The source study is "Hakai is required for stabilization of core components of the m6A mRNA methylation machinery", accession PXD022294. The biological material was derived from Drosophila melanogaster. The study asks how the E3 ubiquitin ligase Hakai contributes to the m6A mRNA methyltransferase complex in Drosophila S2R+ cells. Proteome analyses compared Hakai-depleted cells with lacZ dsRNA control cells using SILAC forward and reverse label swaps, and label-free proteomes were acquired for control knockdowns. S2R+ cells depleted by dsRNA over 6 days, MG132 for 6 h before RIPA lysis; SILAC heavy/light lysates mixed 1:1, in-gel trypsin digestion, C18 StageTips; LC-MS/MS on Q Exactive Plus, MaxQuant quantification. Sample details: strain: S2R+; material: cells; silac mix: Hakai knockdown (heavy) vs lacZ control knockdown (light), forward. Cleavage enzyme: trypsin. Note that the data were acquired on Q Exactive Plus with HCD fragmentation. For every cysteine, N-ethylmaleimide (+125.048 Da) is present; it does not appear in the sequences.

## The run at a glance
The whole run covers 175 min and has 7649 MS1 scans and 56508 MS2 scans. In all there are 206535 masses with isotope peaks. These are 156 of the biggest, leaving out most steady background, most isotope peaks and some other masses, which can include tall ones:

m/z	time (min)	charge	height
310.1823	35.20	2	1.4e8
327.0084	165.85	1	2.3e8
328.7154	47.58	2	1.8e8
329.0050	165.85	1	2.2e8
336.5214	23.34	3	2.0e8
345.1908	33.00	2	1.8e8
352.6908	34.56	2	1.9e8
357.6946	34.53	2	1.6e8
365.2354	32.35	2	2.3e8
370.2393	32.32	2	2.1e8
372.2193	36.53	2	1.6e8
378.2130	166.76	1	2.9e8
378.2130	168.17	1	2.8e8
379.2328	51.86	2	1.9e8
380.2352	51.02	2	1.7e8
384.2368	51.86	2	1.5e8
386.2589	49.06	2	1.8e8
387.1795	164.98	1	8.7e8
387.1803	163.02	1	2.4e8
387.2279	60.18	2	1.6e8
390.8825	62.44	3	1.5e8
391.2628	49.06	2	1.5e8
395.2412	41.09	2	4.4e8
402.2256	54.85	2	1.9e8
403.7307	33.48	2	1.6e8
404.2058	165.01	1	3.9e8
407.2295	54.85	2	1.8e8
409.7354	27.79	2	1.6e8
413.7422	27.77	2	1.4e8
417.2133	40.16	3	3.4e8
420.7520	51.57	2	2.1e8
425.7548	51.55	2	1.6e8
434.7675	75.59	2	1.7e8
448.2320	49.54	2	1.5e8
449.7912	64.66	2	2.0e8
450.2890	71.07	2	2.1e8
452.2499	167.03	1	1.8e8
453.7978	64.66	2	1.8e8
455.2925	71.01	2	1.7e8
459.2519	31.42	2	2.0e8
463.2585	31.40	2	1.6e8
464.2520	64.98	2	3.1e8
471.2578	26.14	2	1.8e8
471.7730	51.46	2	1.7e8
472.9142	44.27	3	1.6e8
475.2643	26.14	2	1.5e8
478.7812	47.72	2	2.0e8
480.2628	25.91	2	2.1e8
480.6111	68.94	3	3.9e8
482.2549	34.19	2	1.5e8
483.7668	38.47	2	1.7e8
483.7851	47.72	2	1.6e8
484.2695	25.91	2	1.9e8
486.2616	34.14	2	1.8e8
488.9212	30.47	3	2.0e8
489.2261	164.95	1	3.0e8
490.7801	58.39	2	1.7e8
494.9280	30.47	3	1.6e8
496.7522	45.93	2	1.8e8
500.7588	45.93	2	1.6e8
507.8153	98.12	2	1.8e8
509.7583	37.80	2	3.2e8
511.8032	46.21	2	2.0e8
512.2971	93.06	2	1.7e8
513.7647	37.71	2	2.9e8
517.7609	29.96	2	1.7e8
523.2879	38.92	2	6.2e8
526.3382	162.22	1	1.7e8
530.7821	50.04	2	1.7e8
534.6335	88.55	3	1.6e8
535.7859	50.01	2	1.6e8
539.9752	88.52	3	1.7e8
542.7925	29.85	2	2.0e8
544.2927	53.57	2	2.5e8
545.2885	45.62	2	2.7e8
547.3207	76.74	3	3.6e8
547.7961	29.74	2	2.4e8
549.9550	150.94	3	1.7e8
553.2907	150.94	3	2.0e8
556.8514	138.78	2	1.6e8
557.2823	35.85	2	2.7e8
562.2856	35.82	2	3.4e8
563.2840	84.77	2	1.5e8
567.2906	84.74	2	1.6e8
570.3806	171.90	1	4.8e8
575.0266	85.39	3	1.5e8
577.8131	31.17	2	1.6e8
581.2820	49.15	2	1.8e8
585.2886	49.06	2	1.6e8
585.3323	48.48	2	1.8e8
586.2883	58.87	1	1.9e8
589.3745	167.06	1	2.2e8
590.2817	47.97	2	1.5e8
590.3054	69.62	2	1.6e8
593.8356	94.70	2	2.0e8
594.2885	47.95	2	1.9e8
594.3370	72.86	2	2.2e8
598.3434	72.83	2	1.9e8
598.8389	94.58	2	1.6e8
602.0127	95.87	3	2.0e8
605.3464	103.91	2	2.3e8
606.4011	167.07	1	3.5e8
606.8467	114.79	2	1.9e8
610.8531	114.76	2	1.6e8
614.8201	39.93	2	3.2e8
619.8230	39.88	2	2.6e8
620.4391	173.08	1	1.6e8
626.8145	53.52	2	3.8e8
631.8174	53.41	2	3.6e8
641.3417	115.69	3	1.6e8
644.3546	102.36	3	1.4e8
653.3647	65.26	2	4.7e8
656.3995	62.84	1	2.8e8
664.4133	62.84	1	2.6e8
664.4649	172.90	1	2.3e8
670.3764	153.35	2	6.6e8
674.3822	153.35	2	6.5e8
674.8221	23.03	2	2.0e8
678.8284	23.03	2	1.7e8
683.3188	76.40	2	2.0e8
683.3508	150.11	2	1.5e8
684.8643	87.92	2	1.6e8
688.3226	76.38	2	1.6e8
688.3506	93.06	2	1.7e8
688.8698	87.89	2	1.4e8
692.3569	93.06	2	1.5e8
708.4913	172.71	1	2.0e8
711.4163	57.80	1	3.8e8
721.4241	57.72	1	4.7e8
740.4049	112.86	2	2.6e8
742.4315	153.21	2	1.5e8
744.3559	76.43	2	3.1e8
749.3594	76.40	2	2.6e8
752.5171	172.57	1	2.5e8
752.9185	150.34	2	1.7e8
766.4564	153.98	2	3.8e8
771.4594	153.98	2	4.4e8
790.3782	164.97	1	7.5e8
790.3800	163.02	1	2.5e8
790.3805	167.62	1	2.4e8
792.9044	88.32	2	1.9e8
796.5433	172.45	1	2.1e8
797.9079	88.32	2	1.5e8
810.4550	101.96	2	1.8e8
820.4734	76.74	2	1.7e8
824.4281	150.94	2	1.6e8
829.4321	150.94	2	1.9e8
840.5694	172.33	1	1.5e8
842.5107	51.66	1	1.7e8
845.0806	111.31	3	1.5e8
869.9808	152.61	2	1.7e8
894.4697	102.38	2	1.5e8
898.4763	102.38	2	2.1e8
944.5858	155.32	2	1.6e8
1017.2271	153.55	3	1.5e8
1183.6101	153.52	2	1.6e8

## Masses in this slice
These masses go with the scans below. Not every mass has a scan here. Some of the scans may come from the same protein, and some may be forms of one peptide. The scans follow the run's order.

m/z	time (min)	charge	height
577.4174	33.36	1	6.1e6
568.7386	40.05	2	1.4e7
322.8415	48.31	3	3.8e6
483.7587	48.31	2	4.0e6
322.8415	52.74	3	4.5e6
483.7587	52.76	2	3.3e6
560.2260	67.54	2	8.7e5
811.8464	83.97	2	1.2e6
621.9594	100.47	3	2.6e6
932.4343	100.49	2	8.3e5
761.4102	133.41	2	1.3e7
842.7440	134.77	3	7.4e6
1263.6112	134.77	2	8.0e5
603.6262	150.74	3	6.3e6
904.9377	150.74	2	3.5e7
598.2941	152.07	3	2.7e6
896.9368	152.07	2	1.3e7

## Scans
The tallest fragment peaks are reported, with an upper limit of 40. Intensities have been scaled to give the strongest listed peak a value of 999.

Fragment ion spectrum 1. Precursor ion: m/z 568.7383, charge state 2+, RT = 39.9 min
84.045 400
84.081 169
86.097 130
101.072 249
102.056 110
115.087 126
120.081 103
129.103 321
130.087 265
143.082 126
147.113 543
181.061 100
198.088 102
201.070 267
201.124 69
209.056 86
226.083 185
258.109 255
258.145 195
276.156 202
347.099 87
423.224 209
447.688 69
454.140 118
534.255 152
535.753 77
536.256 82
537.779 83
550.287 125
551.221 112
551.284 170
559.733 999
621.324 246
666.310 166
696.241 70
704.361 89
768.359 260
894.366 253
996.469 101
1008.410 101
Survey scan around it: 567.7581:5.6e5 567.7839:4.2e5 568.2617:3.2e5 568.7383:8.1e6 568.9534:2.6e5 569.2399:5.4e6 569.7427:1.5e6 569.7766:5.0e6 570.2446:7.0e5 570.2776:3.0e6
Assignments:
147.113,y1+
276.156,y2+
423.224,y3+
551.284,y4+
666.310,y5+
894.366,y6+
447.688,y6++
1008.410,y7+
129.103,y1-H2O+
130.087,y1-NH3+
258.145,y2-H2O+
534.255,y4-NH3+
226.083,b2-NH3+
454.140,b3-NH3+
696.241,b5-H2O+
101.072,a1+
559.733,parent-H2O++
84.045,Imm-E-H2O
84.081,Imm-K-NH3
102.056,Imm-E
120.081,Imm-F
Proposed peptide: QNCDQFEK - 99%
From: Albumin (ALB, P02769, Bos taurus), a common contaminant

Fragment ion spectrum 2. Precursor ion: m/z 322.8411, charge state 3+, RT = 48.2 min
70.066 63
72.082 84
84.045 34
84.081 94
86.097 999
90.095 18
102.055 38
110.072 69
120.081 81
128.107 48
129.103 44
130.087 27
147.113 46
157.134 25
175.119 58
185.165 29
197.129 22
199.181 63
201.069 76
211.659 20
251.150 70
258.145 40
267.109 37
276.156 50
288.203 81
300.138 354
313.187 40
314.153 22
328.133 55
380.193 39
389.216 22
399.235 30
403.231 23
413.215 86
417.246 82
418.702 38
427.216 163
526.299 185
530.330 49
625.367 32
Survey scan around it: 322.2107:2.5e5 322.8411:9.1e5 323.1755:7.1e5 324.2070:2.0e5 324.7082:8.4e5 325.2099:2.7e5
Assignments:
147.113,y1+
276.156,y2+
413.215,y3+
526.299,y4+
625.367,y5+
313.187,y5++
427.216,y6++
129.103,y1-H2O+
130.087,y1-NH3+
258.145,y2-H2O+
418.702,y6-NH3++
314.153,a2+
251.150,internal LH
267.109,internal HE
300.138,internal CV-CO
328.133,internal CV
380.193,internal LHE
72.082,Imm-V
84.045,Imm-E-H2O
84.081,Imm-K-NH3
86.097,Imm-L/I
102.055,Imm-E
110.072,Imm-H
Proposed peptide: LCVLHEK - 99%
From: Albumin (ALB, P02769, Bos taurus), a common contaminant

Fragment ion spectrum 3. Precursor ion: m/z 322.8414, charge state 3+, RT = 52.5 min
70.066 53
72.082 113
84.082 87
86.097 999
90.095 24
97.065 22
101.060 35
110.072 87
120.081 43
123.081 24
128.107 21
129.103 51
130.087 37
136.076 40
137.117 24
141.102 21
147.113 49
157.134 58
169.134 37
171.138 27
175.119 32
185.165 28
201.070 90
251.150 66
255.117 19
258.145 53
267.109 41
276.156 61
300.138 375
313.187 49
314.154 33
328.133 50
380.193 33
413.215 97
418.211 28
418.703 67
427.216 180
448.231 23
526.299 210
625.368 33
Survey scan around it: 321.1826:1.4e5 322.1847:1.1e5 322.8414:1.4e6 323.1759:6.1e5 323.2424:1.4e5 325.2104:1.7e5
Same precursor as scan 2, but 4 min later. The peaks in common include that scan's y1+, y2+, y3+, y4+, y5+, y5++ and y6++.
Assignments:
147.113,y1+
276.156,y2+
413.215,y3+
526.299,y4+
625.368,y5+
313.187,y5++
427.216,y6++
129.103,y1-H2O+
130.087,y1-NH3+
258.145,y2-H2O+
418.211,y6-H2O++
418.703,y6-NH3++
314.154,a2+
251.150,internal LH
267.109,internal HE
300.138,internal CV-CO
328.133,internal CV
380.193,internal LHE
72.082,Imm-V
84.082,Imm-K-NH3
86.097,Imm-L/I
110.072,Imm-H
Proposed peptide: LCVLHEK - 99%
From: Albumin (ALB, P02769, Bos taurus), a common contaminant

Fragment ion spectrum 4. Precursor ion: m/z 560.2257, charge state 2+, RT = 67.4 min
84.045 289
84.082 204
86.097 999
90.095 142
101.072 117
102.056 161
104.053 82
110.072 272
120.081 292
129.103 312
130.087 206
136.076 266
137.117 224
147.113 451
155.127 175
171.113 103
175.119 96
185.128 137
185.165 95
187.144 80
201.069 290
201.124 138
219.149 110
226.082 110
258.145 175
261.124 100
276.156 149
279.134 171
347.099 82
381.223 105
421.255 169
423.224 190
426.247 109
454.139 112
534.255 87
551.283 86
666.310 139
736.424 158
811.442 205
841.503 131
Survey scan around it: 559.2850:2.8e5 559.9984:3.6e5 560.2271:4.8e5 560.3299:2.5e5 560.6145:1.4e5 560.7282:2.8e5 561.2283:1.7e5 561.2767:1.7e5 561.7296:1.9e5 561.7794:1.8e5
Compared with scan 1, the neutral mass is about 17.03 Da lighter. The peaks in common include that scan's y1+, y2+, y3+, y4+ and y5+.
Assignments:
147.113,y1+
276.156,y2+
423.224,y3+
551.283,y4+
666.310,y5+
226.082,b2+
454.139,b3+
129.103,y1-H2O+
130.087,y1-NH3+
258.145,y2-H2O+
534.255,y4-NH3+
84.045,a1+
84.082,Imm-K-NH3
101.072,Imm-Q
102.056,Imm-E
120.081,Imm-F
Proposed peptide: [Gln->pyro-Glu]-QNCDQFEK - 99%
From: Albumin (ALB, P02769, Bos taurus), a common contaminant

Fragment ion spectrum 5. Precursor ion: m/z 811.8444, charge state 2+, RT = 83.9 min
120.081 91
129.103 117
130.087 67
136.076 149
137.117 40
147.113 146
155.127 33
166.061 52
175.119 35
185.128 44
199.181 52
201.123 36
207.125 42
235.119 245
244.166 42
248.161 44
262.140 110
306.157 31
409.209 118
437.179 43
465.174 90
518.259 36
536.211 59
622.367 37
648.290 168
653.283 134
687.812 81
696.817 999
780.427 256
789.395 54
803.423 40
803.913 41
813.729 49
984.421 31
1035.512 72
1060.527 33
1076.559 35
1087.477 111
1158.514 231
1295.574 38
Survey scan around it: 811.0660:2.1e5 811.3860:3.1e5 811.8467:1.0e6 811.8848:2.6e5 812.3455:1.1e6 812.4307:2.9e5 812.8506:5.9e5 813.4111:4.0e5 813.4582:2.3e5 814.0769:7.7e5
Assignments:
147.113,y1+
262.140,y2+
409.209,y3+
1087.477,y8+
1158.514,y9+
1295.574,y10+
648.290,y10++
696.817,y11++
465.174,b4+
536.211,b5+
129.103,y1-H2O+
130.087,y1-NH3+
687.812,y11-H2O++
437.179,a4+
201.123,internal TV
207.125,internal PH-CO
235.119,internal PH
306.157,internal PHA
120.081,Imm-F
136.076,Imm-Y
Proposed peptide: DDPHACYSTVFDK - 99%
From: Albumin (ALB, P02769, Bos taurus), a common contaminant

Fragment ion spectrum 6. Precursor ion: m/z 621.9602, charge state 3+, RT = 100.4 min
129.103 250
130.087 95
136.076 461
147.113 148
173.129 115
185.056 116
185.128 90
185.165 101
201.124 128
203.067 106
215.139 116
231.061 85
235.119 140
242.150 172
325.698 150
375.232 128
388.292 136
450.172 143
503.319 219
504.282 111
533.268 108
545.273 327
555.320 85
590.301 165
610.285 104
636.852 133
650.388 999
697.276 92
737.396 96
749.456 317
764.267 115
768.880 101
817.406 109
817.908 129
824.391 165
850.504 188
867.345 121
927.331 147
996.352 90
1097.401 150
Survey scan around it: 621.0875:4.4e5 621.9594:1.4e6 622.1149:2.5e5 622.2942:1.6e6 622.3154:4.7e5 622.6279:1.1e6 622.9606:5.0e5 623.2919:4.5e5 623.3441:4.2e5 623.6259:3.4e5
Compared with scan 5, the neutral mass is about 241.18 Da heavier. Recurring here: scan 5's y1+. Moved by the same mass, divided by the ion's charge: that scan's y2+ to 503.319 (y4+ here), y3+ to 650.388 (y5+ here), y10++ to 768.880 (y12++ here), y11++ to 817.406 (y13++ here).
Assignments:
147.113,y1+
388.292,y3+
503.319,y4+
650.388,y5+
325.698,y5++
749.456,y6+
375.232,y6++
850.504,y7+
768.880,y12++
817.406,y13++
545.273,y13+++
231.061,b2+
764.267,b6+
927.331,b7+
129.103,y1-H2O+
130.087,y1-NH3+
996.352,b8-H2O+
1097.401,b9-H2O+
203.067,a2+
173.129,internal TV-CO
201.124,internal TV
235.119,internal PH
504.282,internal FDKL
697.276,internal PHACY
136.076,Imm-Y
817.908,y13++ M+1
Proposed peptide: DDPHACYSTVFDKLK - 99%
From: Albumin (ALB, P02769, Bos taurus), a common contaminant

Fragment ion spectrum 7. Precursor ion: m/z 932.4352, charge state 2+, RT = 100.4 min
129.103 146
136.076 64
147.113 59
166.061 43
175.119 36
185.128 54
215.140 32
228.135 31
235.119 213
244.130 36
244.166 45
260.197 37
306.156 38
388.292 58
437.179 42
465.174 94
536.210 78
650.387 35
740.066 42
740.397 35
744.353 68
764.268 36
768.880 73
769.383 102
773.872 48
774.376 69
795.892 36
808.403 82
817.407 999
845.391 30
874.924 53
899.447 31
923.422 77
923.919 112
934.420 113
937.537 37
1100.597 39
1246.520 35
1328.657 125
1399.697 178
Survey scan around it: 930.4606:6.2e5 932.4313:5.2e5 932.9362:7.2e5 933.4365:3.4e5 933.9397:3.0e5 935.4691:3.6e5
Same neutral mass as scan 6, in a different charge state and at about the same time. The peaks in common include scan 6's b6+, y1+, y3+, y5+, y12++ and y13++.
Assignments:
147.113,y1+
260.197,y2+
388.292,y3+
650.387,y5+
937.537,y8+
1100.597,y9+
1328.657,y10+
1399.697,y11+
768.880,y12++
817.407,y13++
874.924,y14++
465.174,b4+
536.210,b5+
764.268,b6+
129.103,y1-H2O+
808.403,y13-H2O++
437.179,a4+
923.422,parent-H2O++
923.919,parent-NH3++
235.119,internal PH
244.130,internal DK
306.156,internal PHA
136.076,Imm-Y
769.383,y12++ M+1
Proposed peptide: DDPHACYSTVFDKLK - 99%
From: Albumin (ALB, P02769, Bos taurus), a common contaminant

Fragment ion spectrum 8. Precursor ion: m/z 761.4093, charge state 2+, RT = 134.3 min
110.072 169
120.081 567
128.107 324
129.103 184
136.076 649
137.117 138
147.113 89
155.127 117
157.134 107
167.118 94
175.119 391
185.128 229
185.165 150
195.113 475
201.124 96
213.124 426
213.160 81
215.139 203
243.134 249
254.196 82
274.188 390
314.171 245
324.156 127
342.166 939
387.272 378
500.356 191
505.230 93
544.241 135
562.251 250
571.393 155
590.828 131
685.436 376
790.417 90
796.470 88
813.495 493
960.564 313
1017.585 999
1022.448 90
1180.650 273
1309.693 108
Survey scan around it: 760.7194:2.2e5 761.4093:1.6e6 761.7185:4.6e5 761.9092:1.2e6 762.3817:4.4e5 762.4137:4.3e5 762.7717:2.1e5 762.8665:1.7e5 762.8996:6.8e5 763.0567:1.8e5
Assignments:
175.119,y1+
274.188,y2+
387.272,y3+
500.356,y4+
571.393,y5+
685.436,y6+
813.495,y7+
960.564,y8+
1017.585,y9+
1180.650,y10+
590.828,y10++
1309.693,y11+
213.124,b2+
342.166,b3+
505.230,b4+
562.251,b5+
796.470,y7-NH3+
195.113,b2-H2O+
324.156,b3-H2O+
544.241,b5-H2O+
128.107,a1+
185.128,a2+
314.171,a3+
185.165,internal IV-CO
213.160,internal IV
120.081,Imm-F
136.076,Imm-Y
Proposed peptide: [Acetyl]-LGEYGFQNALIVR - 80%
From: Albumin (ALB, P02769, Bos taurus), a common contaminant, if the peptide is right

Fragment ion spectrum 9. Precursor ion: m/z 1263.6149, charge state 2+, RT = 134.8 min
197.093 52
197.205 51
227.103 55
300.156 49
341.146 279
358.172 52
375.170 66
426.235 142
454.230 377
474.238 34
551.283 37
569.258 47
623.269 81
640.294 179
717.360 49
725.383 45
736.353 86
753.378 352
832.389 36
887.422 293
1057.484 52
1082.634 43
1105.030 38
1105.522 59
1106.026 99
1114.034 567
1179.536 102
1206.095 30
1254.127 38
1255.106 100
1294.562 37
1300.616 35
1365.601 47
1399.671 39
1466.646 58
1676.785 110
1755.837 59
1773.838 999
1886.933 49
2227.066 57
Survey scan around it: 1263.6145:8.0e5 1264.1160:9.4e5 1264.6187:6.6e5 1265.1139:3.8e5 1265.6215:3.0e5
Assignments:
375.170,y2+
474.238,y3+
717.360,y5+
832.389,y6+
1179.536,y9+
1294.562,y10+
1365.601,y11+
1466.646,y12+
1676.785,y14+
1773.838,y15+
887.422,y15++
1886.933,y16+
2227.066,y19+
1114.034,y19++
1206.095,y21++
300.156,b3+
640.294,b6+
753.378,b7+
1755.837,y15-H2O+
1105.030,y19-H2O++
1105.522,y19-NH3++
623.269,b6-NH3+
736.353,b7-NH3+
725.383,a7+
1255.106,parent-NH3++
227.103,internal PE
341.146,internal PEN
454.230,internal IPEN
551.283,internal PENLP
1106.026,y19-NH3++ M+1
Proposed peptide: DAIPENLPPLTADFAEDKDVCK - 99%
From: Albumin (ALB, P02769, Bos taurus), a common contaminant

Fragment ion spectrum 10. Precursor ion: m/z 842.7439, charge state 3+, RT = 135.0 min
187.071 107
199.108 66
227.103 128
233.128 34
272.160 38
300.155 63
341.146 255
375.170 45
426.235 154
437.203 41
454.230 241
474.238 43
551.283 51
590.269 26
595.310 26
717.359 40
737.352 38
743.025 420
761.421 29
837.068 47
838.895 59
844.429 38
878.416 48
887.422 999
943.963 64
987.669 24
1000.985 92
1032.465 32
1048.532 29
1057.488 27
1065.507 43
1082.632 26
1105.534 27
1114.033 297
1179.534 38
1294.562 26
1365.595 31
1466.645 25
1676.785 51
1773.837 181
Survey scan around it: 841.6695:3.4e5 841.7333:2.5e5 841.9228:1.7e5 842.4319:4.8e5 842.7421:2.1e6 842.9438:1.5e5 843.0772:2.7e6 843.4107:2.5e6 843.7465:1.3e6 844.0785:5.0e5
Same neutral mass as scan 9, at another charge and at about the same time. Shared peaks include scan 9's y9+, y10+, y11+, y12+, y14+, y15+, y15++ and y19++.
Assignments:
375.170,y2+
474.238,y3+
717.359,y5+
1032.465,y8+
1179.534,y9+
590.269,y9++
1294.562,y10+
1365.595,y11+
1466.645,y12+
1676.785,y14+
838.895,y14++
1773.837,y15+
887.422,y15++
943.963,y16++
1000.985,y17++
1065.507,y18++
1114.033,y19++
743.025,y19+++
187.071,b2+
300.155,b3+
878.416,y15-H2O++
272.160,a3+
837.068,parent-NH3+++
199.108,internal PE-CO
227.103,internal PE
341.146,internal PEN
454.230,internal IPEN
551.283,internal PENLP
595.310,internal PPLTAD
Proposed peptide: DAIPENLPPLTADFAEDKDVCK - 99%
From: Albumin (ALB, P02769, Bos taurus), a common contaminant

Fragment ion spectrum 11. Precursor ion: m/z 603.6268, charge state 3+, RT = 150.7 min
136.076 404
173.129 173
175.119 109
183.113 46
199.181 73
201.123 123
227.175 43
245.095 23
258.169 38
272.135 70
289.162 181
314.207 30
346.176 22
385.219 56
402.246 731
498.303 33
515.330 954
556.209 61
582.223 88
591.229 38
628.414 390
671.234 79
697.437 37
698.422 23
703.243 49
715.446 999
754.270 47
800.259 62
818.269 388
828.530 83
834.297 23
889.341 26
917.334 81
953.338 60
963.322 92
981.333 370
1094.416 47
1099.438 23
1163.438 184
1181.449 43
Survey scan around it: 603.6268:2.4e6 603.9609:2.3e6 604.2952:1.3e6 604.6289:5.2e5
Assignments:
175.119,y1+
289.162,y2+
402.246,y3+
515.330,y4+
258.169,y4++
628.414,y5+
715.446,y6+
828.530,y7+
245.095,b2+
703.243,b5+
818.269,b6+
981.333,b7+
1094.416,b8+
1181.449,b9+
272.135,y2-NH3+
385.219,y3-NH3+
498.303,y4-NH3+
697.437,y6-H2O+
698.422,y6-NH3+
754.270,b6-CH4SO+
800.259,b6-H2O+
917.334,b7-CH4SO+
963.322,b7-H2O+
1163.438,b9-H2O+
953.338,a7+
173.129,internal LS-CO
183.113,internal LS-H2O
199.181,internal LI-CO
201.123,internal LS
227.175,internal LI
314.207,internal LSL
556.209,internal PCTE
671.234,internal PCTED
834.297,internal PCTEDY
136.076,Imm-Y
Proposed peptide: M[Oxidation]PCTEDYLSLILNR - 98%
From: Albumin (ALB, P02769, Bos taurus), a common contaminant

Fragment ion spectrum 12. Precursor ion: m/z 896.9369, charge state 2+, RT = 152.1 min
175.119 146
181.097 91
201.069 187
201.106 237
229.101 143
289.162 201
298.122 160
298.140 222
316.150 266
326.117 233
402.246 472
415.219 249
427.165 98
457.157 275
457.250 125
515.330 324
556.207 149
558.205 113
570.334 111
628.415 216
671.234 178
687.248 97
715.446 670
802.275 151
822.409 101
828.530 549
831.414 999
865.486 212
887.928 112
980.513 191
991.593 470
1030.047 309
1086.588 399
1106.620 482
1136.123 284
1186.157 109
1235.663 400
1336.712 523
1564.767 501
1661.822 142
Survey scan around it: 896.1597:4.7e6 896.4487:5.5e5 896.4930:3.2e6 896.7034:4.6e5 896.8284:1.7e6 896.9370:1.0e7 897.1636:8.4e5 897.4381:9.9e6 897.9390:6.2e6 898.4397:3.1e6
Against scan 11, this peptide measures about 16.00 Da lighter. Shared peaks include that scan's y1+, y2+, y3+, y4+, y5+, y6+ and y7+. Moved by the same mass: scan 11's b2+ to 229.101, b5+ to 687.248, b6+ to 802.275.
Assignments:
175.119,y1+
289.162,y2+
402.246,y3+
515.330,y4+
628.415,y5+
715.446,y6+
828.530,y7+
991.593,y8+
1106.620,y9+
1235.663,y10+
1336.712,y11+
1564.767,y12+
1661.822,y13+
831.414,y13++
229.101,b2+
457.157,b3+
558.205,b4+
687.248,b5+
802.275,b6+
822.409,y13-H2O++
201.106,a2+
887.928,parent-H2O++
298.122,internal PC-CO
326.117,internal PC
427.165,internal PCT
556.207,internal PCTE
671.234,internal PCTED
Proposed peptide: MPCTEDYLSLILNR - 99%
From: Albumin (ALB, P02769, Bos taurus), a common contaminant

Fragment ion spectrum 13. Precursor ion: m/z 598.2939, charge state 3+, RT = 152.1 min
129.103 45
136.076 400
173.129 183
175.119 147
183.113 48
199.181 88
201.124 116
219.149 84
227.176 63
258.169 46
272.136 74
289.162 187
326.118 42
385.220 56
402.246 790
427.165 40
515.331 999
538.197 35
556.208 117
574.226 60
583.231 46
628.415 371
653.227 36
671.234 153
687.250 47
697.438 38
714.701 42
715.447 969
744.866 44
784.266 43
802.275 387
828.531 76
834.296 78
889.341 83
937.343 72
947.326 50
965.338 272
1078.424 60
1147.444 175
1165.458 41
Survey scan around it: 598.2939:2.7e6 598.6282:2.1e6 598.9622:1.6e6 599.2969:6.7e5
The same neutral mass as scan 12, in a different charge state and at about the same time. Shared peaks include that scan's b6+, y1+, y2+, y3+, y4+, y5+, y6+ and y7+.
Assignments:
175.119,y1+
289.162,y2+
402.246,y3+
515.331,y4+
258.169,y4++
628.415,y5+
715.447,y6+
828.531,y7+
687.250,b5+
802.275,b6+
965.338,b7+
1078.424,b8+
1165.458,b9+
272.136,y2-NH3+
385.220,y3-NH3+
697.438,y6-H2O+
784.266,b6-H2O+
947.326,b7-H2O+
1147.444,b9-H2O+
937.343,a7+
173.129,internal LS-CO
183.113,internal LS-H2O
199.181,internal LI-CO
201.124,internal LS
227.176,internal LI
326.118,internal PC
427.165,internal PCT
556.208,internal PCTE
671.234,internal PCTED
834.296,internal PCTEDY
136.076,Imm-Y
Proposed peptide: MPCTEDYLSLILNR - 98%
From: Albumin (ALB, P02769, Bos taurus), a common contaminant

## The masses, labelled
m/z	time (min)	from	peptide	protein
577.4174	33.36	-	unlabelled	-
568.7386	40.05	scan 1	QNCDQFEK	ALB of Bos taurus, a contaminant
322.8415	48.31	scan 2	LCVLHEK	ALB of Bos taurus, a contaminant
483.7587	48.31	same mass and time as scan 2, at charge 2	LCVLHEK	ALB of Bos taurus, a contaminant
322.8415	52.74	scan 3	LCVLHEK	ALB of Bos taurus, a contaminant
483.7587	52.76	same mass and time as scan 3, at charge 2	LCVLHEK	ALB of Bos taurus, a contaminant
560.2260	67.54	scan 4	[Gln->pyro-Glu]-QNCDQFEK	ALB of Bos taurus, a contaminant
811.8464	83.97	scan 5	DDPHACYSTVFDK	ALB of Bos taurus, a contaminant
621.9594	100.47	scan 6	DDPHACYSTVFDKLK	ALB of Bos taurus, a contaminant
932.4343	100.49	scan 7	DDPHACYSTVFDKLK	ALB of Bos taurus, a contaminant
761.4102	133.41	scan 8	[Acetyl]-LGEYGFQNALIVR (uncertain)	ALB of Bos taurus, a contaminant, if the peptide is right
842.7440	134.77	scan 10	DAIPENLPPLTADFAEDKDVCK	ALB of Bos taurus, a contaminant
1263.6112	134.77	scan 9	DAIPENLPPLTADFAEDKDVCK	ALB of Bos taurus, a contaminant
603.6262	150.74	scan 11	M[Oxidation]PCTEDYLSLILNR	ALB of Bos taurus, a contaminant
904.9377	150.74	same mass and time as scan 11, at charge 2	M[Oxidation]PCTEDYLSLILNR	ALB of Bos taurus, a contaminant
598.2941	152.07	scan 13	MPCTEDYLSLILNR	ALB of Bos taurus, a contaminant
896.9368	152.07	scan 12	MPCTEDYLSLILNR	ALB of Bos taurus, a contaminant

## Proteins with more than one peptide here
- Scans 1, 2, 3, 4, 5, 6, 7, 9, 10, 11, 12 and 13: 6 peptides of Albumin (ALB, P02769, Bos taurus), a common contaminant. These scans cover residues 319-340, 387-401, 413-420 and 469-489 of its 607 residues. Scan 8 may belong here too.